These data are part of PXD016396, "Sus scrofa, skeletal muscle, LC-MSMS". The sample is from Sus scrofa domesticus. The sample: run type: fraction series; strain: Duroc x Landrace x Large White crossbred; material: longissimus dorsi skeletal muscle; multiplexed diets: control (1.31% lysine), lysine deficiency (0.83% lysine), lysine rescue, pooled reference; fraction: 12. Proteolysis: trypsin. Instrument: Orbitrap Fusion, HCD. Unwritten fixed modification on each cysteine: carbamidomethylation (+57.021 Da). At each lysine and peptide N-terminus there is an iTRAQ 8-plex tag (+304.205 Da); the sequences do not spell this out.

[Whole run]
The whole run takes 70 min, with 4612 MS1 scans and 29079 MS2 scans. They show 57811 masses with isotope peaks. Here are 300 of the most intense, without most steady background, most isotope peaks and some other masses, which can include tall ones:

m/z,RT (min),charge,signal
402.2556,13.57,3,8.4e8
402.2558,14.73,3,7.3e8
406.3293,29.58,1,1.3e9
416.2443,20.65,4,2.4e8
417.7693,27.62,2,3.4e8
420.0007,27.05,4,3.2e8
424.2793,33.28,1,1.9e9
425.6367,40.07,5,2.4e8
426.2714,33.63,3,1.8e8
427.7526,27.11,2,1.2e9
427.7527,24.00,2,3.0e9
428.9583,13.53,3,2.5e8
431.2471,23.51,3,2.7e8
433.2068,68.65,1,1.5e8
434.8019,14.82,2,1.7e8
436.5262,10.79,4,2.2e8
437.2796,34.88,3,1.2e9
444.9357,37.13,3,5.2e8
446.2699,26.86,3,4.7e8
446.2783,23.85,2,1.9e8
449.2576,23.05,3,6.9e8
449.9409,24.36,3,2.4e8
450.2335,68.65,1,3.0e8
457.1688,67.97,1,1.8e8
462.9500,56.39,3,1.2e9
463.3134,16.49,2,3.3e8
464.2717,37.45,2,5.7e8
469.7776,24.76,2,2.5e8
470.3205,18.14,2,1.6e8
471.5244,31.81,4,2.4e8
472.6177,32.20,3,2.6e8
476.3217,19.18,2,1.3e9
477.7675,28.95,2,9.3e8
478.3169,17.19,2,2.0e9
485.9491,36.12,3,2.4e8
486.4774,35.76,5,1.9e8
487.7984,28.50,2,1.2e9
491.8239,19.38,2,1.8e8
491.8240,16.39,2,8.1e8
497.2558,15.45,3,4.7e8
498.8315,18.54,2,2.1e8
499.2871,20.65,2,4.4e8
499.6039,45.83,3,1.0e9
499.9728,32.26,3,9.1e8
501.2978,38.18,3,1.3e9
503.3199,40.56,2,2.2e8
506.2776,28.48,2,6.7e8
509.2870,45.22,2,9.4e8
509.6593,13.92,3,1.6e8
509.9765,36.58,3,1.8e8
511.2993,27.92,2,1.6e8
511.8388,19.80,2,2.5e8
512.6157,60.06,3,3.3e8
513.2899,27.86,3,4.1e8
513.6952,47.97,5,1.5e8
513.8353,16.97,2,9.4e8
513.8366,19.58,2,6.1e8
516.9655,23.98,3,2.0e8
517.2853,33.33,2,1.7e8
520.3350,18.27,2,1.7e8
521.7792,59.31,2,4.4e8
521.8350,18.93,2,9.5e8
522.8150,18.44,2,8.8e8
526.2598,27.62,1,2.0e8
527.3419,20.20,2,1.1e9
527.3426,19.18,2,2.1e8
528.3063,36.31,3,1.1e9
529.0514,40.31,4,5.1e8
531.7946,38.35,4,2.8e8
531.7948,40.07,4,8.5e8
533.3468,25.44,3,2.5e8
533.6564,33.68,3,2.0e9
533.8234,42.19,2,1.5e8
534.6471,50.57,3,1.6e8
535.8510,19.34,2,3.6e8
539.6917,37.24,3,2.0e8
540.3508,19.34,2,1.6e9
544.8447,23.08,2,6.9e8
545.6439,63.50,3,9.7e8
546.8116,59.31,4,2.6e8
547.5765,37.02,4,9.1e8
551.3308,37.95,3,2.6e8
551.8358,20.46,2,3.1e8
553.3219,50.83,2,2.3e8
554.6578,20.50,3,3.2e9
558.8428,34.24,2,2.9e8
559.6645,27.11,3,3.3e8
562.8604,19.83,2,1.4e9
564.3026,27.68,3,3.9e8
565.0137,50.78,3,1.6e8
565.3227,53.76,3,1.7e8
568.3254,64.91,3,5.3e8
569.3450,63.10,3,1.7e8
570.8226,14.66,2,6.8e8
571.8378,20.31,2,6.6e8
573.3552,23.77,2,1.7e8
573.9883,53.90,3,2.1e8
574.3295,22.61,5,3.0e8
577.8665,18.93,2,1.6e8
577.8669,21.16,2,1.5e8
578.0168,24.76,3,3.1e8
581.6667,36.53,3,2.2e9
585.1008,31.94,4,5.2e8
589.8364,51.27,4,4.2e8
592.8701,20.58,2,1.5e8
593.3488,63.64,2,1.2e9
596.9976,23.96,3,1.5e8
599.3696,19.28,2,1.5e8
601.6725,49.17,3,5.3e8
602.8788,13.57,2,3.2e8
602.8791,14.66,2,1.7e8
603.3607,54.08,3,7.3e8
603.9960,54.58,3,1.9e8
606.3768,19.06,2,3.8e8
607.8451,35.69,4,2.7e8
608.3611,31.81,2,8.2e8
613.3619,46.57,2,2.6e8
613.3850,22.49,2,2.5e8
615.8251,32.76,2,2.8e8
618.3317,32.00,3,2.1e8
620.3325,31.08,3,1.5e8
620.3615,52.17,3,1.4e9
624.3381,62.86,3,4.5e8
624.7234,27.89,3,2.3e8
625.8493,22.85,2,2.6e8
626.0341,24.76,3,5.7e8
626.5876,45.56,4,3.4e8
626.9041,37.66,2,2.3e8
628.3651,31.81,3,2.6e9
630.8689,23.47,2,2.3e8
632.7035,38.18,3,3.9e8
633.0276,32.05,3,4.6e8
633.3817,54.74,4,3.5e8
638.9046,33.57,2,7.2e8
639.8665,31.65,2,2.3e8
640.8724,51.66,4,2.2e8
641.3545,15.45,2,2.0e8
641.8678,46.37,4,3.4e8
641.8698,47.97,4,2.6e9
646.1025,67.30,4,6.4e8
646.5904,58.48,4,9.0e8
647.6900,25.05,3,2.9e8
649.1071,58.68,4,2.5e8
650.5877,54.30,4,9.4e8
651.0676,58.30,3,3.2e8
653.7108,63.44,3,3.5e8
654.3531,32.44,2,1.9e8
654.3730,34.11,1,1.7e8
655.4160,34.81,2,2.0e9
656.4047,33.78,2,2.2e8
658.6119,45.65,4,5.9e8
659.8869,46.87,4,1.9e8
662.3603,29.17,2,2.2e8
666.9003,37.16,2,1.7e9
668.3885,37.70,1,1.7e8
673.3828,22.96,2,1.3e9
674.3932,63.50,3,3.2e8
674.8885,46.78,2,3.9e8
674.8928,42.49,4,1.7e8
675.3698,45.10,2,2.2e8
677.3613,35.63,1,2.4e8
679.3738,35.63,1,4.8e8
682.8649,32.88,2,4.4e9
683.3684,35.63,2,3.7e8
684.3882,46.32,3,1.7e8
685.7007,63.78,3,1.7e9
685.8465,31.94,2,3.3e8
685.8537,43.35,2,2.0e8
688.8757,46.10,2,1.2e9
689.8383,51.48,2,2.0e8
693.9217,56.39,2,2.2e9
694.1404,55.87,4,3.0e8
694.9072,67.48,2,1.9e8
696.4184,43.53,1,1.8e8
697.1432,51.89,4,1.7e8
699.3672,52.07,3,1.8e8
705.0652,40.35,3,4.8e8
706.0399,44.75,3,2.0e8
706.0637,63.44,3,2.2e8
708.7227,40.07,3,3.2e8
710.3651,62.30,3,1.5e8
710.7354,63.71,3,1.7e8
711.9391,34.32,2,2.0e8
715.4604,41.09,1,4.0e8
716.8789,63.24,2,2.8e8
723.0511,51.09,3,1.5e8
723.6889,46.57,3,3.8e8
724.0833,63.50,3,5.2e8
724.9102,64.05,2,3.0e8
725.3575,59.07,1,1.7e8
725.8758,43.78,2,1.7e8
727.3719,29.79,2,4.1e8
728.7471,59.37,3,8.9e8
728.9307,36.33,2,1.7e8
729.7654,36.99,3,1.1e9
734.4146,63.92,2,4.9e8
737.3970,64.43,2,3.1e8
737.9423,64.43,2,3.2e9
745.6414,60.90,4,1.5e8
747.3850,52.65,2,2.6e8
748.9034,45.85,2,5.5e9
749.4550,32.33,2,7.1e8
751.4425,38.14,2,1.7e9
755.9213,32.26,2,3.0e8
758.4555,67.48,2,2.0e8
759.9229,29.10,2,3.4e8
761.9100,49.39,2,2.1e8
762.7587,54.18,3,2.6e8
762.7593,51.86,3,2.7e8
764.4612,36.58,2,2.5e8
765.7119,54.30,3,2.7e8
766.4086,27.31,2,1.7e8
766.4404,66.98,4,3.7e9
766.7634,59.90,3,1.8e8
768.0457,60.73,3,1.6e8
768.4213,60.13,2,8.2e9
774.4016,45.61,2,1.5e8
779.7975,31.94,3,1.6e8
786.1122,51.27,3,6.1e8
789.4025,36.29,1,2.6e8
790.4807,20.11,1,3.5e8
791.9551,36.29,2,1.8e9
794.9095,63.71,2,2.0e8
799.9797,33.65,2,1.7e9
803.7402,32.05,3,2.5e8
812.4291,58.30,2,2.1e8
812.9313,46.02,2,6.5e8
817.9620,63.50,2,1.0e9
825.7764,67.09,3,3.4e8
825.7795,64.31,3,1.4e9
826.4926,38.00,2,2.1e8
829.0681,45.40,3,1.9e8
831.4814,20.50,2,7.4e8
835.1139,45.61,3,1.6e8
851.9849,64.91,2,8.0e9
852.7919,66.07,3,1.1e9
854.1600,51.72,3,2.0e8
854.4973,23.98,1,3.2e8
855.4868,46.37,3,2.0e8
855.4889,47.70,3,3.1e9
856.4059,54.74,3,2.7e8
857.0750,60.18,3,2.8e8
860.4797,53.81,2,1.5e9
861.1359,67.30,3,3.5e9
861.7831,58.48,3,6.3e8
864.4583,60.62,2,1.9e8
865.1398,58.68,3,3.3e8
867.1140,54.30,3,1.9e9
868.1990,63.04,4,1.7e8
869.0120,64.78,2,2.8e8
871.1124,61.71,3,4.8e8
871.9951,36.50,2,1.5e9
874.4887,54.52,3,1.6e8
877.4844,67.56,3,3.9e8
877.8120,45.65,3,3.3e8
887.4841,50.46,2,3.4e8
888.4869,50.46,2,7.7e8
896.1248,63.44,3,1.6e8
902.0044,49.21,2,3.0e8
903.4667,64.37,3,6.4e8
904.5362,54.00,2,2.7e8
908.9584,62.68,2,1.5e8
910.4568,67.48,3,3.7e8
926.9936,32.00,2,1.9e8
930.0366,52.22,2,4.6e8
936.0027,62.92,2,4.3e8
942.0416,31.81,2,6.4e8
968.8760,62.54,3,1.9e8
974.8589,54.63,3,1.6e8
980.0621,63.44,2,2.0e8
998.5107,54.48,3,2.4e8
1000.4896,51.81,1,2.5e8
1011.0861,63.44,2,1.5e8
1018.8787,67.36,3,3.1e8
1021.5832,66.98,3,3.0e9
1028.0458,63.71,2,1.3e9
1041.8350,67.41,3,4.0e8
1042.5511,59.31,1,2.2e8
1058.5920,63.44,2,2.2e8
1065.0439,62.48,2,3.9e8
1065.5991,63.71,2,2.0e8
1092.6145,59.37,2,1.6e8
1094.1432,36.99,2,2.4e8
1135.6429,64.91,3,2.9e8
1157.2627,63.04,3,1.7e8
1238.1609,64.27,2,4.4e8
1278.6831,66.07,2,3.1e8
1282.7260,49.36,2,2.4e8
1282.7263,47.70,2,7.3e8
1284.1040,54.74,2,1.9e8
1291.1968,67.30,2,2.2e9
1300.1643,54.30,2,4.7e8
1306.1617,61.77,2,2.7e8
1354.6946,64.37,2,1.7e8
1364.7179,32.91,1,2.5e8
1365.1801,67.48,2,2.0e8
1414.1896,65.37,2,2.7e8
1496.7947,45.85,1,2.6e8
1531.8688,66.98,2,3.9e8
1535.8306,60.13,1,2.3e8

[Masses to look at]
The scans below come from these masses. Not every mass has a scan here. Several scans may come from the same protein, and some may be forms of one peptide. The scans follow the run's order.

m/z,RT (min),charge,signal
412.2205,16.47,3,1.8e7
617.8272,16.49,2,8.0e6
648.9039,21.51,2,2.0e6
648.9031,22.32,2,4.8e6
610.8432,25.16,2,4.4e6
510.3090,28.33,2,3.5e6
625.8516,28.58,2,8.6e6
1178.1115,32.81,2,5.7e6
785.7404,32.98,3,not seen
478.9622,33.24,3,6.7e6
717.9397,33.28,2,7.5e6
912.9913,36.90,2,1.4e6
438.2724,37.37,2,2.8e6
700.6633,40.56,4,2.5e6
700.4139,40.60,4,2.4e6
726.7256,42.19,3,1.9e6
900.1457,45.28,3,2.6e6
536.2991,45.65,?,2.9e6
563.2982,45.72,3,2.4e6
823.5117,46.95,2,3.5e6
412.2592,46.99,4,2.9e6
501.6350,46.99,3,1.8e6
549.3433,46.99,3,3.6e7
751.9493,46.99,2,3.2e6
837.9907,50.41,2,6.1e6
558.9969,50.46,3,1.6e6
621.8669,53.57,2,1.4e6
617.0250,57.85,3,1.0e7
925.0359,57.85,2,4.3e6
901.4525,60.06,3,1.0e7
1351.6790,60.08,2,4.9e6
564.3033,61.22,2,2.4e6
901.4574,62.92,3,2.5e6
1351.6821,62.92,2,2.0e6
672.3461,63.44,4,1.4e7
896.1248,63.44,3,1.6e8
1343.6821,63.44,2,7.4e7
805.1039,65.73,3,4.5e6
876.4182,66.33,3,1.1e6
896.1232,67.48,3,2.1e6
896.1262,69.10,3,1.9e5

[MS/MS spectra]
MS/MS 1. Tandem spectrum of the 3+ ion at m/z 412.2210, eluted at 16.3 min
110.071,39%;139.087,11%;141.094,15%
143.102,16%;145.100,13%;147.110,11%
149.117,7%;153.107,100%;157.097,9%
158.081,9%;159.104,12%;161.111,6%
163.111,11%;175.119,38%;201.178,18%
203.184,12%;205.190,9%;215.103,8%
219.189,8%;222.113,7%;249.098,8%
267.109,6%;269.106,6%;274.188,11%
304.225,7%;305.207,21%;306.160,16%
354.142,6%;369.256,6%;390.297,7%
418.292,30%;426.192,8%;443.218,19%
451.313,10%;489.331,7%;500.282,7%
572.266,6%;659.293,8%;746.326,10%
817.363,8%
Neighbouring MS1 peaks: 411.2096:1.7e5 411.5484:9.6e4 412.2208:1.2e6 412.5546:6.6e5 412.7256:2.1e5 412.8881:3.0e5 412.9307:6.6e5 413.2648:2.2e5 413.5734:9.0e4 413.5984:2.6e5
Match: IASSEHMR, probability 99%
From: Myomesin 2 (MYOM2, A0A8D1E6J6)
Fragment ions: 110.071 = Imm-H | 175.119 = y1 | 222.113 = y3^2+ | 306.160 = y2 | 354.142 = internal-SEH | 418.292 = b1 | 426.192 = y3-17 | 443.218 = y3 | 489.331 = b2 | 572.266 = y4 | 659.293 = y5 | 746.326 = y6 | 817.363 = y7

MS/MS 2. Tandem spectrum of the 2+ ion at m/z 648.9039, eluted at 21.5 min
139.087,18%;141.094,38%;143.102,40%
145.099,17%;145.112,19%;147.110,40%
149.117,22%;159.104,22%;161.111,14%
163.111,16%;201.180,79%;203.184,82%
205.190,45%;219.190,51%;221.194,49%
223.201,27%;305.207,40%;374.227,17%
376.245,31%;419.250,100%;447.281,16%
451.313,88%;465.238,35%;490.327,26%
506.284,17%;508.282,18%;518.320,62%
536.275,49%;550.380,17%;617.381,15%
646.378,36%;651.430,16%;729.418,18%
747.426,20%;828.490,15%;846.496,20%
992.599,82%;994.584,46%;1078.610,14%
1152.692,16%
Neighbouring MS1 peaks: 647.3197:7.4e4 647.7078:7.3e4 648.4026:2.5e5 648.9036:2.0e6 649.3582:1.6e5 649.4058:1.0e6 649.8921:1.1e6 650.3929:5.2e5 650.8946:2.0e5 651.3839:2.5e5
Match: AAAVQTK, probability 95%
From: Trifunctional enzyme subunit beta, mitochondrial (HADHB, A0A8D1ME30)
Fragment ions: 305.207 = whole tag | 376.245 = b1 | 447.281 = b2 | 451.313 = y1 | 490.327 = a3 | 518.320 = b3 | 617.381 = b4 | 828.490 = b6-18 | 846.496 = b6

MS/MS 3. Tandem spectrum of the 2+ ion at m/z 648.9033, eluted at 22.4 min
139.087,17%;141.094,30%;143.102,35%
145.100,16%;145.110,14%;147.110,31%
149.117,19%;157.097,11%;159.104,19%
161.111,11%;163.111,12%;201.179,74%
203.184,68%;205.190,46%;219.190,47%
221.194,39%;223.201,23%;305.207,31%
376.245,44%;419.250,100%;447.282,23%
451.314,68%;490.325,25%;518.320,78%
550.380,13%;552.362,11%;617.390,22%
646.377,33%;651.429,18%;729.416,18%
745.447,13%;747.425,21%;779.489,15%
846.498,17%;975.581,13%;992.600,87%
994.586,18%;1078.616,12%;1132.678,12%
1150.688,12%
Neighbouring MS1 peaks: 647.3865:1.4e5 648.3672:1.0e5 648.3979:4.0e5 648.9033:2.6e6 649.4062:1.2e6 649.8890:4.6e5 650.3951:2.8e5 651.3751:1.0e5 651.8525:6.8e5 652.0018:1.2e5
Same precursor as scan 2. Shared peaks include scan 2's b1, b2, b3, b4, b6 and y1.
Match: AAAVQTK, probability 99%
From: Trifunctional enzyme subunit beta, mitochondrial (HADHB, A0A8D1ME30)
Fragment ions: 376.245 = b1 | 447.282 = b2 | 451.314 = y1 | 490.325 = a3 | 518.320 = b3 | 552.362 = y2 | 617.390 = b4 | 745.447 = b5 | 779.489 = y4 | 846.498 = b6

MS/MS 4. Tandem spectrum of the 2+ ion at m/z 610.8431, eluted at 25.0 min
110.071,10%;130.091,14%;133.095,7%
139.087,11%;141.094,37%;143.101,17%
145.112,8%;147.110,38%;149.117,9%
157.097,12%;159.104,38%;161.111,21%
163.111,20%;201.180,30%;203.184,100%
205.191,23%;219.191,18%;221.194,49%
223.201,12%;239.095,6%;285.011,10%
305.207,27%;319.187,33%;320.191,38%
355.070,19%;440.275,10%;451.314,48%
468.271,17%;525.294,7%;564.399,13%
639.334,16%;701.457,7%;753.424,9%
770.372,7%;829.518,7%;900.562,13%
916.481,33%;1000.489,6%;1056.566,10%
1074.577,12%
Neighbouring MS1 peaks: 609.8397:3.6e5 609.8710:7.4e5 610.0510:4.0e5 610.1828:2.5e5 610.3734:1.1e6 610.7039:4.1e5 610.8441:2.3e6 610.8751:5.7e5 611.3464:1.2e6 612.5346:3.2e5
Match: not identified

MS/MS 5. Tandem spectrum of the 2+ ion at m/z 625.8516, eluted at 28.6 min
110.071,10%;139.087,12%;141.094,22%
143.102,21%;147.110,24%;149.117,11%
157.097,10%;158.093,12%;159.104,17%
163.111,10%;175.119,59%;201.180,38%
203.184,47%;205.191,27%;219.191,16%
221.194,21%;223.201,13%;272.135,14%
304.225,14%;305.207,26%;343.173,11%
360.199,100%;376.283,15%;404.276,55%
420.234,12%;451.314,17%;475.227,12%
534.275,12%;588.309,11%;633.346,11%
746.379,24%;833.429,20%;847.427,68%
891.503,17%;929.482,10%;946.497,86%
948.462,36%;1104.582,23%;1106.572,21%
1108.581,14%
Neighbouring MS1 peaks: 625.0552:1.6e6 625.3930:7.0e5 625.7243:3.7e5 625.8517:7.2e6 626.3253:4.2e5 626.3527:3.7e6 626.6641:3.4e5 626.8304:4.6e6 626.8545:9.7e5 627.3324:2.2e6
Match: VTGTLDANR, probability 99%
From: Fascin (FSCN1, A0A4X1TNB7)
Fragment ions: 158.093 = y1-17 | 175.119 = y1 | 272.135 = y2-17 | 343.173 = y3-17 | 360.199 = y3 | 376.283 = a1 | 404.276 = b1 | 475.227 = y4 | 588.309 = y5 | 746.379 = y7 | 847.427 = y8 | 891.503 = b6

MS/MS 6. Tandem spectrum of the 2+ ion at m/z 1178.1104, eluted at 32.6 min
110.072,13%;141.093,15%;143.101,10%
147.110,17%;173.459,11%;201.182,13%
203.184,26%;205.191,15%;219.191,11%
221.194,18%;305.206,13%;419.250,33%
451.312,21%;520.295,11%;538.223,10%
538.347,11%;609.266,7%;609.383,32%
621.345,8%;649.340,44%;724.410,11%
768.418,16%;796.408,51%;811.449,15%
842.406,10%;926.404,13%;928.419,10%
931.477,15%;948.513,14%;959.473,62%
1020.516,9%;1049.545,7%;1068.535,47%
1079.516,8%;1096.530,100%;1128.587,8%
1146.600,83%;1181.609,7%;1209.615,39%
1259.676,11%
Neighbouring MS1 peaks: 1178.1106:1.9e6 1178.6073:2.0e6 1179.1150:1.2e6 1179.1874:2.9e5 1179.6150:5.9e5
Match: NTEFYHIPTHSDASK, probability 99%
From: PDZ and LIM domain 5 (PDLIM5, A0A4X1UEM1)
Fragment ions: 110.072 = Imm-H | 419.250 = b1 | 451.312 = y1 | 520.295 = b2 | 538.223 = internal-PTHSD | 538.347 = y2 | 609.383 = y3 | 621.345 = a3 | 649.340 = b3 | 724.410 = y4 | 768.418 = a4 | 796.408 = b4 | 811.449 = y5 | 931.477 = y6-17 | 959.473 = b5 | 1049.545 = y7 | 1068.535 = a6 | 1079.516 = b6-17 | 1096.530 = b6 | 1128.587 = y8-18 | 1146.600 = y8 | 1209.615 = b7 | 1259.676 = y9

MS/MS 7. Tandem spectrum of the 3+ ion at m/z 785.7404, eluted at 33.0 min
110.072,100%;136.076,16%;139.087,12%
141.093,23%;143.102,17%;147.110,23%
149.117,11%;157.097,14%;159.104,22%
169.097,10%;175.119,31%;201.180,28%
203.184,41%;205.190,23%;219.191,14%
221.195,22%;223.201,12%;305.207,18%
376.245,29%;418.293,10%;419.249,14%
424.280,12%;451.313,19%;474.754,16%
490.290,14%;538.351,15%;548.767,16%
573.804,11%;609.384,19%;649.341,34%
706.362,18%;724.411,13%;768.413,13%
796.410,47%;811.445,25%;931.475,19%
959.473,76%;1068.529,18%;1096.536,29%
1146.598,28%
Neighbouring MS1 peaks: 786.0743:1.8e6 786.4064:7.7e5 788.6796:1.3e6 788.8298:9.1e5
The same neutral mass as scan 6, at another charge and at about the same time. Shared peaks include that scan's b5, b6, y1, y2, y3, y4, y5 and y8.
Match: NTEFYHIPTHSDASK, probability 99%
From: PDZ and LIM domain 5 (PDLIM5, A0A4X1UEM1)
Fragment ions: 110.072 = Imm-H | 136.076 = Imm-Y | 419.249 = b1 | 451.313 = y1 | 474.754 = y6^2+ | 538.351 = y2 | 548.767 = b6^2+ | 573.804 = y8^2+ | 609.384 = y3 | 649.341 = b3 | 724.411 = y4 | 768.413 = a4 | 796.410 = b4 | 811.445 = y5 | 931.475 = y6-17 | 959.473 = b5 | 1068.529 = a6 | 1096.536 = b6 | 1146.598 = y8

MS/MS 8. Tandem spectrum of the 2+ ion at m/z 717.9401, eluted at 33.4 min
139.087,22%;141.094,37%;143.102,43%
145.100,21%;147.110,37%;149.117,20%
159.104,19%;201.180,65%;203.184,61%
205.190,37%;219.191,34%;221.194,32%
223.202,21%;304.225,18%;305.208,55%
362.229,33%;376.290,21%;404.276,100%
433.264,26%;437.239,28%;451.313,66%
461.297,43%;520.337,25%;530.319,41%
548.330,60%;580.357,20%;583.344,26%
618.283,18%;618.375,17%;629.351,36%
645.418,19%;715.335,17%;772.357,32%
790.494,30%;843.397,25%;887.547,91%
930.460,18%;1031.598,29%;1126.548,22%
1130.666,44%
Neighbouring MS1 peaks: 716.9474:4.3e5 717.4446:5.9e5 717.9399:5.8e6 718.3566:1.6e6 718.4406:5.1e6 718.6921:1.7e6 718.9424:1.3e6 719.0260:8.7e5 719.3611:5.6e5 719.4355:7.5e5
Match: VGSPPLEK, probability 99%
From: Trifunctional enzyme subunit beta, mitochondrial (HADHB, A0A8D1ME30)
Fragment ions: 305.208 = whole tag | 376.290 = a1 | 404.276 = b1 | 437.239 = internal-PPLE | 451.313 = y1 | 461.297 = b2 | 520.337 = a3 | 530.319 = b3-18 | 548.330 = b3 | 580.357 = y2 | 790.494 = y4 | 887.547 = y5 | 1031.598 = y7

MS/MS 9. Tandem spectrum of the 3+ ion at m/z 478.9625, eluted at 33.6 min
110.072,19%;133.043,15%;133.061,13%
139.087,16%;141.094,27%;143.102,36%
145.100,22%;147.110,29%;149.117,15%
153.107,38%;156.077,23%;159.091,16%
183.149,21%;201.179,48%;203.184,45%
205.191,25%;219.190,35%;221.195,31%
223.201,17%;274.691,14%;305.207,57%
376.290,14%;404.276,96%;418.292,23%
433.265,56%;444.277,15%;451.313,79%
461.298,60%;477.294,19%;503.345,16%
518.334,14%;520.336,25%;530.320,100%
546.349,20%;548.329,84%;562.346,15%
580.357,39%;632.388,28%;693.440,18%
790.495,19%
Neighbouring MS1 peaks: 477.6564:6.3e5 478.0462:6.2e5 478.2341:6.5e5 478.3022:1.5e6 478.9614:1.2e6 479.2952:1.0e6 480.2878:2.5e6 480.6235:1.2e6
The same neutral mass as scan 8, at another charge and at about the same time. Recurring here: scan 8's b1, b2, b3, y1, y2 and y4.
Match: VGSPPLEK, probability 99%
From: Trifunctional enzyme subunit beta, mitochondrial (HADHB, A0A8D1ME30)
Fragment ions: 305.207 = whole tag | 404.276 = b1 | 444.277 = y5^2+ | 451.313 = y1 | 461.298 = b2 | 520.336 = a3 | 530.320 = b3-18 | 548.329 = b3 | 562.346 = y2-18 | 580.357 = y2 | 693.440 = y3 | 790.495 = y4

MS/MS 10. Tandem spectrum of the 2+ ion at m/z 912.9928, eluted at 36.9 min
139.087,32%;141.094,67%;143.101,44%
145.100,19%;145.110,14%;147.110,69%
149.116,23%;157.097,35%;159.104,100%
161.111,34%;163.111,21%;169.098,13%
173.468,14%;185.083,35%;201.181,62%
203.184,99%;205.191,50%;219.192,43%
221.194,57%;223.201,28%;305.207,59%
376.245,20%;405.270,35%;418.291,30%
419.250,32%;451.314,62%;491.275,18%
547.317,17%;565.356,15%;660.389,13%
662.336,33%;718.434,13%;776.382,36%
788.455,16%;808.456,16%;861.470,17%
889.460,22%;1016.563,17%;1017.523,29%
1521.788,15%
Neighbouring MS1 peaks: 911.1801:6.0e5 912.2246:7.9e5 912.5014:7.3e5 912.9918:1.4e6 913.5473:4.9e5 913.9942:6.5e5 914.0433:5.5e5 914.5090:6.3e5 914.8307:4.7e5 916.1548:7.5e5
Match: NQDNLQGWNK, probability 99%
From: UMP-CMP kinase (CMPK1, Q29561)
Fragment ions: 419.250 = b1 | 451.314 = y1 | 547.317 = b2 | 565.356 = y2 | 662.336 = b3 | 776.382 = b4 | 808.456 = y4 | 861.470 = a5 | 889.460 = b5 | 1017.523 = b6

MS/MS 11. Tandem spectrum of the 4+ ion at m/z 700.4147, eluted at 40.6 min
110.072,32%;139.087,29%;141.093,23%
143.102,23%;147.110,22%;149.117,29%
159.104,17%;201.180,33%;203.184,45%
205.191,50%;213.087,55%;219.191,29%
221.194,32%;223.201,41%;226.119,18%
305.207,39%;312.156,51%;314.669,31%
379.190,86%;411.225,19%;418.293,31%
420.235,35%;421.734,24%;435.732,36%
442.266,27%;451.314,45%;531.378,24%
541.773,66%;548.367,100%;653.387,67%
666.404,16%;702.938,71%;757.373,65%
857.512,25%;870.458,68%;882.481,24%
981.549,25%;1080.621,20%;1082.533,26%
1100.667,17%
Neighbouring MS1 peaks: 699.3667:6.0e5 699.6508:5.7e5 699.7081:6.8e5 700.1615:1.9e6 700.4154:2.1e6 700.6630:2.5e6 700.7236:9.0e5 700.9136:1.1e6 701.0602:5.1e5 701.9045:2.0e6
Match: HGEEIPDVVLPQQAKPK isolated at M+1, probability 99%
From: Myomesin 2 (MYOM2, A0A8D1E6J6)
Fragment ions: 110.072 = Imm-H | 213.087 = internal-PD | 226.119 = internal-PQ | 312.156 = internal-PDV | 314.669 = b3^2+ | 379.190 = b4^2+ | 435.732 = b5^2+ | 442.266 = b1 | 451.314 = y1 | 541.773 = b7^2+ | 548.367 = y2 | 702.938 = y7^2+ | 757.373 = b4 | 857.512 = internal-PQQAK | 870.458 = b5 | 1082.533 = b7

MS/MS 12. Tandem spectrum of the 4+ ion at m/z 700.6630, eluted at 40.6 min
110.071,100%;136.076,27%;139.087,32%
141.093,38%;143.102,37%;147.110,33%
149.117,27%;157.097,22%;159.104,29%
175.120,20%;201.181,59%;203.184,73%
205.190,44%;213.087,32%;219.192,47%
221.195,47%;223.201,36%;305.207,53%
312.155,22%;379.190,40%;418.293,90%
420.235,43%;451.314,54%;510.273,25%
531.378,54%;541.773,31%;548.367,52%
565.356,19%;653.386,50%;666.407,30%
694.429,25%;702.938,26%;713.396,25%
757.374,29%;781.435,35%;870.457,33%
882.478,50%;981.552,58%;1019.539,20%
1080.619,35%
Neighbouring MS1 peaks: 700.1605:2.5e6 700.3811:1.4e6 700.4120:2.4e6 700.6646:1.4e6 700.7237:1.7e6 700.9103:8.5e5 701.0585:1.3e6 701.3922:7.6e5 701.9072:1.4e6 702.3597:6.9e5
Match: HGEEIPDVVLPQQAKPK isolated at M+2, probability 90%
From: Myomesin 2 (MYOM2, A0A8D1E6J6)
Fragment ions: 110.071 = Imm-H | 312.155 = internal-PDV | 379.190 = b4^2+ | 451.314 = y1 | 541.773 = b7^2+ | 548.367 = y2 | 694.429 = y7-17^2+ | 702.938 = y7^2+ | 757.374 = b4 | 870.457 = b5

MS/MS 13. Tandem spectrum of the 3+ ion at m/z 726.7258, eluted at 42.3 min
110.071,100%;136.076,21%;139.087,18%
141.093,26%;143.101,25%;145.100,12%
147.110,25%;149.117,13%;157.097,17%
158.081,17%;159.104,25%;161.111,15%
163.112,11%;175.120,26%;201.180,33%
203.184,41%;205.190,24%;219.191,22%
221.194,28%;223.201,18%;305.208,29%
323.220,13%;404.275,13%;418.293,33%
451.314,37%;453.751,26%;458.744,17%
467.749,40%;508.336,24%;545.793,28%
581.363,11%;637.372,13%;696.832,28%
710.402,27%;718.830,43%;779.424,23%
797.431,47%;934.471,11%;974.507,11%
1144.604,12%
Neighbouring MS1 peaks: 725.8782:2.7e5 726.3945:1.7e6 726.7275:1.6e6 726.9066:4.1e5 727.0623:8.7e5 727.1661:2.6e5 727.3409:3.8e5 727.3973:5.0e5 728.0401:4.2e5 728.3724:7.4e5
Match: IYESHVGISSYEGK isolated at M+1, probability 99%
From: 1,4-alpha-glucan-branching enzyme (GBE1, A0A4X1UK09)
Fragment ions: 110.071 = Imm-H | 136.076 = Imm-Y | 157.097 = internal-VG | 418.293 = b1 | 451.314 = y1 | 458.744 = b5-18^2+ | 467.749 = b5^2+ | 508.336 = y2 | 545.793 = b7^2+ | 581.363 = b2 | 637.372 = y3 | 710.402 = b3 | 779.424 = b4-18 | 797.431 = b4 | 974.507 = y6 | 1144.604 = y8

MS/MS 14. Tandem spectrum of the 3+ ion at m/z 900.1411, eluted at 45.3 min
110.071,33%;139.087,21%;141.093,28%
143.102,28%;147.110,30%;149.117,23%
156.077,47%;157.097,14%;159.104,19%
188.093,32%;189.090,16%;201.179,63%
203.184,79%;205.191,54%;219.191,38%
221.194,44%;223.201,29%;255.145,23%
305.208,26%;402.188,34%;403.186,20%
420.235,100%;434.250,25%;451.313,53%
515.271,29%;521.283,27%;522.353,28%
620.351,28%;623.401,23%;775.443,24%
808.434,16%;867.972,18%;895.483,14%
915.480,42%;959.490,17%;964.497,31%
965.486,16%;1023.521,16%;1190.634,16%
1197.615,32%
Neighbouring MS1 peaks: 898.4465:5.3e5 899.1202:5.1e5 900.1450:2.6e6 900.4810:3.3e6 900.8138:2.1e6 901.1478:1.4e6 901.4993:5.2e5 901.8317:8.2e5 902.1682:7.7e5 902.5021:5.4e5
Match: DTVTQDNGIRPSSLEQMAK, probability 90%
From: Trifunctional enzyme subunit beta, mitochondrial (HADHB, A0A8D1ME30)
Fragment ions: 305.208 = whole tag | 420.235 = b1 | 451.313 = y1 | 521.283 = b2 | 522.353 = y2 | 620.351 = b3 | 867.972 = y13^2+ | 959.490 = b15^2+ | 1023.521 = b16^2+

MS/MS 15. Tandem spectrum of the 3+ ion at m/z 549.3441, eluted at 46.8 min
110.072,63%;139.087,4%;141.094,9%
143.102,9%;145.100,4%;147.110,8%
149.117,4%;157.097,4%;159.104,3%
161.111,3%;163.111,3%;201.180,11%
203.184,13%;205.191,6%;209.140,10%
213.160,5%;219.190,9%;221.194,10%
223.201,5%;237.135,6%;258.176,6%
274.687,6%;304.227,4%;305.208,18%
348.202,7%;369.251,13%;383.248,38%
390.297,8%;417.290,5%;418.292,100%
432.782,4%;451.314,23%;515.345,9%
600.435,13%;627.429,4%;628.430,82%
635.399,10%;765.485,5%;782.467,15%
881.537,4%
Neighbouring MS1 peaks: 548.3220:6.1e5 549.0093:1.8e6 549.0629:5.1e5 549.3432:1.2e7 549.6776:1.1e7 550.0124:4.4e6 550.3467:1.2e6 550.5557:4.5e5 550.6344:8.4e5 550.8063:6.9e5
Match: IPLHVFSPK, probability 99%
From: PDZ and LIM domain 5 (PDLIM5, A0A4X1UEM1)
Fragment ions: 110.072 = Imm-H | 209.140 = internal-HV-28 | 237.135 = internal-HV | 274.687 = y2^2+ | 348.202 = internal-PLH | 383.248 = b4^2+ | 390.297 = a1 | 418.292 = b1 | 432.782 = b5^2+ | 451.314 = y1 | 515.345 = b2 | 600.435 = a3 | 628.430 = b3 | 635.399 = y3 | 765.485 = b4 | 782.467 = y4 | 881.537 = y5

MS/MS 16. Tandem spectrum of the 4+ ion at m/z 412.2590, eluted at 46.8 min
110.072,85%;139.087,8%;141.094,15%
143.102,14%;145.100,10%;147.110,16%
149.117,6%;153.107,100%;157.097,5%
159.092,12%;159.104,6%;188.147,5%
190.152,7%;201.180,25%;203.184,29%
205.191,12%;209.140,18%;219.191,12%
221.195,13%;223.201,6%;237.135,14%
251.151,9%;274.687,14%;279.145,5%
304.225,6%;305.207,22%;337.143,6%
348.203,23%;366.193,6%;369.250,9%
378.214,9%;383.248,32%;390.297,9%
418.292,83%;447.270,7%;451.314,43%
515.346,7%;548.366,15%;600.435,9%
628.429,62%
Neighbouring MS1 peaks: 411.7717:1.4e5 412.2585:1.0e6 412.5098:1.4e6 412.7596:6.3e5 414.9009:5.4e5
Same neutral mass as scan 15, in a different charge state and at about the same time. Recurring here: that scan's b1, b2, b3, b4^2+, y1 and y2^2+.
Match: IPLHVFSPK, probability 99%
From: PDZ and LIM domain 5 (PDLIM5, A0A4X1UEM1)
Fragment ions: 110.072 = Imm-H | 209.140 = internal-HV-28 | 237.135 = internal-HV | 251.151 = internal-LH | 274.687 = y2^2+ | 305.207 = whole tag | 348.203 = internal-PLH | 383.248 = b4^2+ | 390.297 = a1 | 418.292 = b1 | 447.270 = internal-PLHV | 451.314 = y1 | 515.346 = b2 | 548.366 = y2 | 600.435 = a3 | 628.429 = b3

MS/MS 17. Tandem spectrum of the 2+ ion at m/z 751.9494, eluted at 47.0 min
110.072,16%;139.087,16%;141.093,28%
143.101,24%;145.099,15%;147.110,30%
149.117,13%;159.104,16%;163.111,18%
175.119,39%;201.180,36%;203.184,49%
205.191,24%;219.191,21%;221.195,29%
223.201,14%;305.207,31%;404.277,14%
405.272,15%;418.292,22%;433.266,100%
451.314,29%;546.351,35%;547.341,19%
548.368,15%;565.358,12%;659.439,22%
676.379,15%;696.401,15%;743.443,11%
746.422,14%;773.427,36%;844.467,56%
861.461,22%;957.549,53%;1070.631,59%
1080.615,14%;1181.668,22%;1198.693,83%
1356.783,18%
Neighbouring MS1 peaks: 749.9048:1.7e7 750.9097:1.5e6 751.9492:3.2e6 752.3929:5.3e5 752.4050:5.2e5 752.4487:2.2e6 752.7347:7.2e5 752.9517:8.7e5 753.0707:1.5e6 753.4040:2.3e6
Match: QLLAGGVAGAVSR, probability 90%
From: Mitochondrial adenyl nucleotide antiporter SLC25A24 (SLC25A24, F6Q4L6)
Fragment ions: 175.119 = y1 | 405.272 = a1 | 433.266 = b1 | 546.351 = b2 | 659.439 = b3 | 743.443 = prec-17^2+ | 773.427 = y9 | 844.467 = y10 | 957.549 = y11 | 1070.631 = y12

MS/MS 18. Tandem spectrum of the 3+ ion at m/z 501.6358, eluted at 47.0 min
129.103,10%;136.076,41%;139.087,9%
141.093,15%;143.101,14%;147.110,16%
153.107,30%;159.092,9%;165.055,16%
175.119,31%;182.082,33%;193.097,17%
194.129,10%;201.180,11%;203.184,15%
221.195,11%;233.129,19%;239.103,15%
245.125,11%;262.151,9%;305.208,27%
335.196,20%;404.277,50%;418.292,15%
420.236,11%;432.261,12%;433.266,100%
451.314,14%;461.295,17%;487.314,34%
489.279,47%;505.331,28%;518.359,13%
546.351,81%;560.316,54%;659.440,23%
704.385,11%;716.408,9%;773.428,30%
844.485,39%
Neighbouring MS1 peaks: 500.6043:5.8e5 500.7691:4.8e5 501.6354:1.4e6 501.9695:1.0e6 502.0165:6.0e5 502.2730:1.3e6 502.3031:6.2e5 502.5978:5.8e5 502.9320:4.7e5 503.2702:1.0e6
The same neutral mass as scan 17, at another charge and at about the same time. Shared peaks include scan 17's b2, b3, y1 and y9.
Match: QLLAGGVAGAVSR, probability 99%
From: Mitochondrial adenyl nucleotide antiporter SLC25A24 (SLC25A24, F6Q4L6)
Fragment ions: 175.119 = y1 | 245.125 = y2-17 | 262.151 = y2 | 432.261 = y4 | 489.279 = y5 | 518.359 = a2 | 546.351 = b2 | 560.316 = y6 | 659.440 = b3 | 716.408 = y8 | 773.428 = y9

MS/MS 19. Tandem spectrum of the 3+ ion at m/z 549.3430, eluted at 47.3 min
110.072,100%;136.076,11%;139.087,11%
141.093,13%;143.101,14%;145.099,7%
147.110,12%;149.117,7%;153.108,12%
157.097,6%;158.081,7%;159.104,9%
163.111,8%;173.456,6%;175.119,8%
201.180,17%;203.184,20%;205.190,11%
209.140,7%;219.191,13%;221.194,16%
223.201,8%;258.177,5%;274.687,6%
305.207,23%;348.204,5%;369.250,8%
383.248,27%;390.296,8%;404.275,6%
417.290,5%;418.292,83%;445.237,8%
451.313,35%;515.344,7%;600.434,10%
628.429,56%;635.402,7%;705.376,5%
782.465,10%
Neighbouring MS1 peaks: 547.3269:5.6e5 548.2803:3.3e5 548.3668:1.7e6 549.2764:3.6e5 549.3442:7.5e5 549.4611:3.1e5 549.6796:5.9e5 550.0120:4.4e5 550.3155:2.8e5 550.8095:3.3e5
The same neutral mass as scan 16, at another charge. The peaks in common include that scan's b1, b2, b3, b4^2+, y1 and y2^2+.
Match: IPLHVFSPK, probability 99%
From: PDZ and LIM domain 5 (PDLIM5, A0A4X1UEM1)
Fragment ions: 110.072 = Imm-H | 274.687 = y2^2+ | 305.207 = whole tag | 383.248 = b4^2+ | 390.296 = a1 | 418.292 = b1 | 451.313 = y1 | 515.344 = b2 | 600.434 = a3 | 628.429 = b3 | 635.402 = y3 | 782.465 = y4

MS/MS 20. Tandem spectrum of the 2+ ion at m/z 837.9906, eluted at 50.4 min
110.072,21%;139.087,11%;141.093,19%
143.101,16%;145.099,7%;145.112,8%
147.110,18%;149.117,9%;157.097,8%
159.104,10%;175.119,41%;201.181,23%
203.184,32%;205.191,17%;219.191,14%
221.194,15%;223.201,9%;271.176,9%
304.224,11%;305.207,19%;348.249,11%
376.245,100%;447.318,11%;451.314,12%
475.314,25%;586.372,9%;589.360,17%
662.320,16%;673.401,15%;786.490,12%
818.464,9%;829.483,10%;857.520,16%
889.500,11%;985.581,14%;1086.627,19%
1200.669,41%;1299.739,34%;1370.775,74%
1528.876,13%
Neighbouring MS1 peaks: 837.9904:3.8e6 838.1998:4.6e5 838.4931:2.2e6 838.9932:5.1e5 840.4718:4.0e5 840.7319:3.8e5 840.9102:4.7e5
Match: AVNTQALSGAGILR, probability 99%
From: Sorting nexin-2 (SNX2, A0A8D0I0X0)
Fragment ions: 175.119 = y1 | 271.176 = y2-17 | 348.249 = a1 | 376.245 = b1 | 447.318 = a2 | 475.314 = b2 | 586.372 = y6 | 589.360 = b3 | 673.401 = y7 | 786.490 = y8 | 818.464 = b5 | 829.483 = prec-17^2+ | 857.520 = y9 | 889.500 = b6 | 985.581 = y10 | 1086.627 = y11 | 1200.669 = y12 | 1299.739 = y13 | 1370.775 = b12-17

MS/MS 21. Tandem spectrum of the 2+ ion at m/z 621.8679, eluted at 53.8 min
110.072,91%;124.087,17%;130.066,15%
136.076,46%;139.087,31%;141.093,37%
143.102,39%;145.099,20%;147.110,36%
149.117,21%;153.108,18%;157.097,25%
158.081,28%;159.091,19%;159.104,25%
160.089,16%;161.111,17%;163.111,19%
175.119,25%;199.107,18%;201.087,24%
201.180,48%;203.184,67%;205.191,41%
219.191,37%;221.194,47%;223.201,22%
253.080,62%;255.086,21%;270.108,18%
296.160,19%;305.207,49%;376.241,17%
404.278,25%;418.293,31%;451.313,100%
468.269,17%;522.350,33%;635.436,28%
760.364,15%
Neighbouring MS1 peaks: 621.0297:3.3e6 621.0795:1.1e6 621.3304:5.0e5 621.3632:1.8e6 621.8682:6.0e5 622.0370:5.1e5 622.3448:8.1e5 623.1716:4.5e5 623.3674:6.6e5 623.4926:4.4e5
Match: no peptide assigned

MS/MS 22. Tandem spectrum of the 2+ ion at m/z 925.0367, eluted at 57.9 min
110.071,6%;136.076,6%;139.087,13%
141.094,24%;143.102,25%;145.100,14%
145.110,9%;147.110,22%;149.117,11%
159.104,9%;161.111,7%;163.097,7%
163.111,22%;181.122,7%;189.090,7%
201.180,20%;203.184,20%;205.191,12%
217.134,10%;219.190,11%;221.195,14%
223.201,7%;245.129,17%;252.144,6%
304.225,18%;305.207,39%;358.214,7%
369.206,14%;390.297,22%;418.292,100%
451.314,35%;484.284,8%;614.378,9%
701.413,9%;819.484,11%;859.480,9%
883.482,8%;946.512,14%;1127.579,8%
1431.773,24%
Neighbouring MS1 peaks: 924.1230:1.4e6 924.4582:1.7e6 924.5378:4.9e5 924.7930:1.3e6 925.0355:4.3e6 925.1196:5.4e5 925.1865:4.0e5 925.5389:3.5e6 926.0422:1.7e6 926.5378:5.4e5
Match: IPFLQSGTSYK, probability 99%
From: Trifunctional enzyme subunit beta, mitochondrial (HADHB, A0A8D1ME30)
Fragment ions: 136.076 = Imm-Y | 358.214 = internal-PFL | 390.297 = a1 | 418.292 = b1 | 451.314 = y1 | 614.378 = y2 | 701.413 = y3 | 859.480 = y5 | 946.512 = y6 | 1431.773 = y10

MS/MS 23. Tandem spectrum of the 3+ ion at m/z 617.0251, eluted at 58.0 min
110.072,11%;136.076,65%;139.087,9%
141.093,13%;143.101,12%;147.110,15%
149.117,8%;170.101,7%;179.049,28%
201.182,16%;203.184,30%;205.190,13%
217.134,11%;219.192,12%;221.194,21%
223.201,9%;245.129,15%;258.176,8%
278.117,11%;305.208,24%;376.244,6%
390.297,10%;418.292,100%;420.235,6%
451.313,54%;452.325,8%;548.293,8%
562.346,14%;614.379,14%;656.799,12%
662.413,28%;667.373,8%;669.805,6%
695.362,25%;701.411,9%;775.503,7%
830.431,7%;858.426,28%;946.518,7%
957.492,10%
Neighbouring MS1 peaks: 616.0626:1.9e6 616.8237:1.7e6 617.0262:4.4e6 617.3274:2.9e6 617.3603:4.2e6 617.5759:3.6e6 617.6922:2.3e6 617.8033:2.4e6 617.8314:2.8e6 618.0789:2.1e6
The same neutral mass as scan 22, at another charge and at about the same time. Recurring here: that scan's b1, y1, y2, y3 and y6.
Match: IPFLQSGTSYK, probability 99%
From: Trifunctional enzyme subunit beta, mitochondrial (HADHB, A0A8D1ME30)
Fragment ions: 136.076 = Imm-Y | 217.134 = internal-PF-28 | 245.129 = internal-PF | 390.297 = a1 | 418.292 = b1 | 451.313 = y1 | 614.379 = y2 | 662.413 = b3 | 701.411 = y3 | 775.503 = b4 | 946.518 = y6

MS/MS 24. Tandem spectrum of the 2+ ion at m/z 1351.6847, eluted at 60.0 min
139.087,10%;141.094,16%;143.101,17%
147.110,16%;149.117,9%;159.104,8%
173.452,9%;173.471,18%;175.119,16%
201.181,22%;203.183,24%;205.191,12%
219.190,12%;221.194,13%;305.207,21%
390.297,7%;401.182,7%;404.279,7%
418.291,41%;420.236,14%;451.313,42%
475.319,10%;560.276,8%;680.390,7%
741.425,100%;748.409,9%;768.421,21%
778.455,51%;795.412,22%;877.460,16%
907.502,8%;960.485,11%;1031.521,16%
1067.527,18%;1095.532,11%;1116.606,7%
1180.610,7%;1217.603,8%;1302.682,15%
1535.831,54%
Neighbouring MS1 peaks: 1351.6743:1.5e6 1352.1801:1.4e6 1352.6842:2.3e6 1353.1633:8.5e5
Match: IGGSEEM[+15.9949]AWLQICEPTEK, probability 99%
From: Myomesin 2 (MYOM2, A0A8D1E6J6)
Fragment ions: 390.297 = a1 | 418.291 = b1 | 451.313 = y1 | 475.319 = b2 | 748.409 = b5 | 778.455 = y4 | 795.412 = y10-18^2+ | 877.460 = b6 | 907.502 = y5 | 960.485 = b7-64 | 1031.521 = b8-64 | 1067.527 = y6 | 1095.532 = b8 | 1180.610 = y7 | 1217.603 = b9-64

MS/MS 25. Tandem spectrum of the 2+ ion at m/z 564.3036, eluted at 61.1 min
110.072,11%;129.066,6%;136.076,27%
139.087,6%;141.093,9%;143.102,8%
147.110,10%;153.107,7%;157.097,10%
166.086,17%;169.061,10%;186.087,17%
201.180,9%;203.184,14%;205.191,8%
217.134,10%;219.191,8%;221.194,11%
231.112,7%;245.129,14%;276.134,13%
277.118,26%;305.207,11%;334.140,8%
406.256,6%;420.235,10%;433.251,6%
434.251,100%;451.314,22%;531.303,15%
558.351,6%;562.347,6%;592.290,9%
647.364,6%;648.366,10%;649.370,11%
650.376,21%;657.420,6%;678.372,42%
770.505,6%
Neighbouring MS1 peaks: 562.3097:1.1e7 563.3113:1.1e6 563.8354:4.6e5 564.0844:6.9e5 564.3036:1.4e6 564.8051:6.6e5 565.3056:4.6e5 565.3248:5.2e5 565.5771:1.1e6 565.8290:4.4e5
Match: EPFVGQF, probability 85%
From: Deoxyribonuclease-1-like 1 (DNASE1L1, Q2QDF0)
Fragment ions: 157.097 = internal-VG | 166.086 = y1 | 186.087 = internal-GQ | 217.134 = internal-PF-28 | 245.129 = internal-PF | 276.134 = y2-18 | 277.118 = y2-17 | 334.140 = y3-17 | 406.256 = a1 | 434.251 = b1 | 531.303 = b2 | 650.376 = a3 | 678.372 = b3

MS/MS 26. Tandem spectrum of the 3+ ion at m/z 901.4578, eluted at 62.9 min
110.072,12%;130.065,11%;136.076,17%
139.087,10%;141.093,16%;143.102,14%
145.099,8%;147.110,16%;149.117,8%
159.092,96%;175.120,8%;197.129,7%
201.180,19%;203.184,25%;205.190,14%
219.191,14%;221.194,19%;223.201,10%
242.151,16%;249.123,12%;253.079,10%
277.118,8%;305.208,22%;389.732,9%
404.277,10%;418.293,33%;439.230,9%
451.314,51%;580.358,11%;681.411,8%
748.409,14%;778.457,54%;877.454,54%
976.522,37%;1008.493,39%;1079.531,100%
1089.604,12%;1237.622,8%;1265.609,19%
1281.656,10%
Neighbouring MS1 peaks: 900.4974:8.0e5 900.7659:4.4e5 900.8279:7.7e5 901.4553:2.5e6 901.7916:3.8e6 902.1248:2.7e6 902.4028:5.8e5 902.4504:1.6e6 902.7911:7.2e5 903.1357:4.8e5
The same neutral mass as scan 24, in a different charge state, but 3 min later. A modification may sit on another residue here, which would move the fragments between the two sites. Shared peaks include scan 24's b1, b5, b6, y1 and y4.
Match: IGGSEEMAW[+15.9949]LQICEPTEK, probability 98%
From: Myomesin 2 (MYOM2, A0A8D1E6J6)
Fragment ions: 159.092 = Imm-W | 242.151 = internal-LQ | 389.732 = y4^2+ | 418.293 = b1 | 451.314 = y1 | 580.358 = y2 | 681.411 = y3 | 748.409 = b5 | 778.457 = y4 | 877.454 = b6 | 1008.493 = b7 | 1079.531 = b8

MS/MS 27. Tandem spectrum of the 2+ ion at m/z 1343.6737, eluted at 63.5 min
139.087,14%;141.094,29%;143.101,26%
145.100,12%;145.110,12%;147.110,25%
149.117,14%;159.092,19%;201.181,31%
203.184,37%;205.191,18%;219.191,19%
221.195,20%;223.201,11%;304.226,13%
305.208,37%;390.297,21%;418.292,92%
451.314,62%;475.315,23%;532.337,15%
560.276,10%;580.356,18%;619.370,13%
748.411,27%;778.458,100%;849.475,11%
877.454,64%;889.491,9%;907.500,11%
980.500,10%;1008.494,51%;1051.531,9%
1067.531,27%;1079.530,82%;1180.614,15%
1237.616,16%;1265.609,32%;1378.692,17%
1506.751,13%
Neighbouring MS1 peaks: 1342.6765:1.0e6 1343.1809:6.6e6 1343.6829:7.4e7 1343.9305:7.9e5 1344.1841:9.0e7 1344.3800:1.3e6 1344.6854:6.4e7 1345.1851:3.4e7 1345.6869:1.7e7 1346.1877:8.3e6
Compared with scan 26, the neutral mass is about 16.02 Da lighter. Recurring here: scan 26's b1, b5, b6, b7, b8, y1, y2 and y4.
Match: IGGSEEMAWLQICEPTEK, probability 99%
From: Myomesin 2 (MYOM2, A0A8D1E6J6)
Fragment ions: 159.092 = Imm-W | 390.297 = a1 | 418.292 = b1 | 451.314 = y1 | 475.315 = b2 | 532.337 = b3 | 580.356 = y2 | 619.370 = b4 | 748.411 = b5 | 778.458 = y4 | 877.454 = b6 | 889.491 = y5-18 | 907.500 = y5 | 980.500 = a7 | 1008.494 = b7 | 1051.531 = a8 | 1067.531 = y6 | 1079.530 = b8 | 1180.614 = y7 | 1237.616 = a9 | 1265.609 = b9 | 1378.692 = b10 | 1506.751 = b11

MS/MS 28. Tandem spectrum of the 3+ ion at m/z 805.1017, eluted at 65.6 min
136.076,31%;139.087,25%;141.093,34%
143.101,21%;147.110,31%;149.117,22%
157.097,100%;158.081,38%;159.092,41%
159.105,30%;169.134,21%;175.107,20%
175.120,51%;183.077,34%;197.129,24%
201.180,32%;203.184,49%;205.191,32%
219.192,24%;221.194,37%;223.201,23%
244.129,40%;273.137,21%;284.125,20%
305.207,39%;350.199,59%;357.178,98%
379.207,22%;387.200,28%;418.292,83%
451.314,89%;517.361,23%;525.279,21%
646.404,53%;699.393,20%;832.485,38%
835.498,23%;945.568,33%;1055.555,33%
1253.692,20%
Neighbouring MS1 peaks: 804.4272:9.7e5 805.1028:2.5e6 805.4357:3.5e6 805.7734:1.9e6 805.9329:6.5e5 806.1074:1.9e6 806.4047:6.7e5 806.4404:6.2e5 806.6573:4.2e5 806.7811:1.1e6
Match: LVEWIIVQCGPDVGRPDR, probability 90%
From: Transgelin (TAGLN, A0A8D0K2G7)
Fragment ions: 159.092 = Imm-W | 175.120 = y1 | 350.199 = y6^2+ | 387.200 = y3 | 418.292 = b1 | 517.361 = b2 | 525.279 = y4-18 | 646.404 = b3 | 699.393 = y6 | 832.485 = b4 | 945.568 = b5

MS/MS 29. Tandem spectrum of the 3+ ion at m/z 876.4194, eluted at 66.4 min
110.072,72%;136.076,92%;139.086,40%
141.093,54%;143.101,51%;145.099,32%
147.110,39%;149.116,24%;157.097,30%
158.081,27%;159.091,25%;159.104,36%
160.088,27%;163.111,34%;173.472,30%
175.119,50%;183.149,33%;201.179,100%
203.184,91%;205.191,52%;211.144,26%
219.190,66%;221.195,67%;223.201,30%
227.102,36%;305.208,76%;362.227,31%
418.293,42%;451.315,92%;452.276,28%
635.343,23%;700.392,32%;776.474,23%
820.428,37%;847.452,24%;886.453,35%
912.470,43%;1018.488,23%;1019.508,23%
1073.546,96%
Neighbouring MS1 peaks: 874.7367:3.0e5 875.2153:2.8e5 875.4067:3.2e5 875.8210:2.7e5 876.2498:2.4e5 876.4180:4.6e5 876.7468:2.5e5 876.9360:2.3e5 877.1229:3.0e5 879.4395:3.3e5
Match: GWSGQESLSDSDPEMWELLR isolated at M+1, probability 85%
From: Serine hydroxymethyltransferase (A0A4X1W6X7)
Fragment ions: 159.091 = Imm-W | 175.119 = y1 | 635.343 = b3 | 820.428 = b5 | 847.452 = y6 | 1018.488 = b7-18 | 1073.546 = y8

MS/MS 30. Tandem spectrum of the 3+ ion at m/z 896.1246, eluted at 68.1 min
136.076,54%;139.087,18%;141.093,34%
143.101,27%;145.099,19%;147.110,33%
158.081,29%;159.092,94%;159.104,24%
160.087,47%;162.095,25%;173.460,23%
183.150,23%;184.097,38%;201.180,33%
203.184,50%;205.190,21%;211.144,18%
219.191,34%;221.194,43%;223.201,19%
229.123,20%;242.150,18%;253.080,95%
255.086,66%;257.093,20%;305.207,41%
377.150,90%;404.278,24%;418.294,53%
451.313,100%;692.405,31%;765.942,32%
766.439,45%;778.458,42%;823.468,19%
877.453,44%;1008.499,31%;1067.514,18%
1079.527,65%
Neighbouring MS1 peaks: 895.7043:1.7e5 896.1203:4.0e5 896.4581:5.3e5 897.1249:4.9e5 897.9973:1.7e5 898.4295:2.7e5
The same neutral mass as scan 27, in a different charge state, but 5 min later. Shared peaks include scan 27's b1, b6, b7, b8, y1, y4 and y6.
Match: IGGSEEMAWLQICEPTEK, probability 90%
From: Myomesin 2 (MYOM2, A0A8D1E6J6)
Fragment ions: 159.092 = Imm-W | 418.294 = b1 | 451.313 = y1 | 778.458 = y4 | 877.453 = b6 | 1008.499 = b7 | 1067.514 = y6 | 1079.527 = b8

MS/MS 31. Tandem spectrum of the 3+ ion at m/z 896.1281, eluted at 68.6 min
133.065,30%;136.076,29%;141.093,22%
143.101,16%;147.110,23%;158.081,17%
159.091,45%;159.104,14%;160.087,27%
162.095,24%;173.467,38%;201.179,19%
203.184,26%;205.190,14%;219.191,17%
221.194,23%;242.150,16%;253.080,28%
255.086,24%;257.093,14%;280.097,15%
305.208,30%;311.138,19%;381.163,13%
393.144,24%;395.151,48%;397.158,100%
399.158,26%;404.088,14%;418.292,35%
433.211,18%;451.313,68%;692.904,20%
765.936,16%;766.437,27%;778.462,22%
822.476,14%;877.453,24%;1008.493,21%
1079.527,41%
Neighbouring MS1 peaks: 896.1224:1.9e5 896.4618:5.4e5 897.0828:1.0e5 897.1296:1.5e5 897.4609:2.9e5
Same precursor as scan 30. The peaks in common include that scan's b1, b6, b7, b8, y1 and y4.
Match: IGGSEEMAWLQICEPTEK, probability 90%
From: Myomesin 2 (MYOM2, A0A8D1E6J6)
Fragment ions: 159.091 = Imm-W | 418.292 = b1 | 451.313 = y1 | 778.462 = y4 | 877.453 = b6 | 1008.493 = b7 | 1079.527 = b8

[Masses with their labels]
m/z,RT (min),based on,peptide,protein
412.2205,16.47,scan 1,IASSEHMR,MYOM2
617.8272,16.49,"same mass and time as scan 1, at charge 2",IASSEHMR,MYOM2
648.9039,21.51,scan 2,AAAVQTK,HADHB
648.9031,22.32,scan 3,AAAVQTK,HADHB
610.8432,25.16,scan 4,not assigned,-
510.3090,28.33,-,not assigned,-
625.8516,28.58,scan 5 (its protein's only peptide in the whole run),VTGTLDANR,FSCN1 (rests on one peptide)
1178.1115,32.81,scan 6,NTEFYHIPTHSDASK,PDLIM5
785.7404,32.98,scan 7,NTEFYHIPTHSDASK,PDLIM5
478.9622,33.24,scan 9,VGSPPLEK,HADHB
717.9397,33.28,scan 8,VGSPPLEK,HADHB
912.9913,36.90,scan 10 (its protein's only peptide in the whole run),NQDNLQGWNK,CMPK1 (rests on one peptide)
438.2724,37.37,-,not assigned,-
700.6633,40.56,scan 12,HGEEIPDVVLPQQAKPK isolated at M+2,MYOM2
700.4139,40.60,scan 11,HGEEIPDVVLPQQAKPK isolated at M+1,MYOM2
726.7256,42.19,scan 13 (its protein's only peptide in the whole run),IYESHVGISSYEGK isolated at M+1,GBE1 (rests on one peptide)
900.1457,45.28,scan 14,DTVTQDNGIRPSSLEQMAK,HADHB
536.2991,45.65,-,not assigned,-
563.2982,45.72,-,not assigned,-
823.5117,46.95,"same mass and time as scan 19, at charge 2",IPLHVFSPK,PDLIM5
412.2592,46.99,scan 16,IPLHVFSPK,PDLIM5
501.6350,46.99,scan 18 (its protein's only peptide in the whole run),QLLAGGVAGAVSR,SLC25A24 (rests on one peptide)
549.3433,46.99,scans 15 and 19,IPLHVFSPK,PDLIM5
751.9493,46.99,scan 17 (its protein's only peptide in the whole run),QLLAGGVAGAVSR,SLC25A24 (rests on one peptide)
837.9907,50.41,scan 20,AVNTQALSGAGILR,SNX2
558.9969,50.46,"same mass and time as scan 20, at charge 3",AVNTQALSGAGILR,SNX2
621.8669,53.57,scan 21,not assigned,-
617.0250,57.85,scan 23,IPFLQSGTSYK,HADHB
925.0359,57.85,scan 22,IPFLQSGTSYK,HADHB
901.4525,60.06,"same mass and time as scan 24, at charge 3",IGGSEEM[+15.9949]AWLQICEPTEK,MYOM2
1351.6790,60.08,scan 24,IGGSEEM[+15.9949]AWLQICEPTEK,MYOM2
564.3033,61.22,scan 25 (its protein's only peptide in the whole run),EPFVGQF,DNASE1L1 (rests on one peptide)
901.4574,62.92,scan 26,IGGSEEMAW[+15.9949]LQICEPTEK,MYOM2
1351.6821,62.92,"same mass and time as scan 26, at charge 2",IGGSEEMAW[+15.9949]LQICEPTEK,MYOM2
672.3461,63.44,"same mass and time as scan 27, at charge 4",IGGSEEMAWLQICEPTEK,MYOM2
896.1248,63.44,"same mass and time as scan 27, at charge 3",IGGSEEMAWLQICEPTEK,MYOM2
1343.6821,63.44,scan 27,IGGSEEMAWLQICEPTEK,MYOM2
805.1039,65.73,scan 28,LVEWIIVQCGPDVGRPDR,TAGLN
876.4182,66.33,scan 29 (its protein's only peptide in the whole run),GWSGQESLSDSDPEMWELLR isolated at M+1,Serine hydroxymethyltransferase (A0A4X1W6X7) (rests on one peptide)
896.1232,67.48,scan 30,IGGSEEMAWLQICEPTEK,MYOM2
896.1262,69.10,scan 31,IGGSEEMAWLQICEPTEK,MYOM2

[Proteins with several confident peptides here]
- Scans 1, 11, 12, 24, 26, 27, 30 and 31: 3 peptides of Myomesin 2 (MYOM2, A0A8D1E6J6). These scans cover residues 1293-1318 and 1460-1476 of its 1484 residues.
- Scans 2, 3, 8, 9, 14, 22 and 23: 4 peptides of Trifunctional enzyme subunit beta, mitochondrial (HADHB, A0A8D1ME30). These scans cover residues 72-78, 99-109, 310-328 and 446-453 of its 534 residues.
- Scans 6, 7, 15, 16 and 19: 2 peptides of PDZ and LIM domain 5 (PDLIM5, A0A4X1UEM1). These scans cover residues 223-237 and 286-294 of its 313 residues.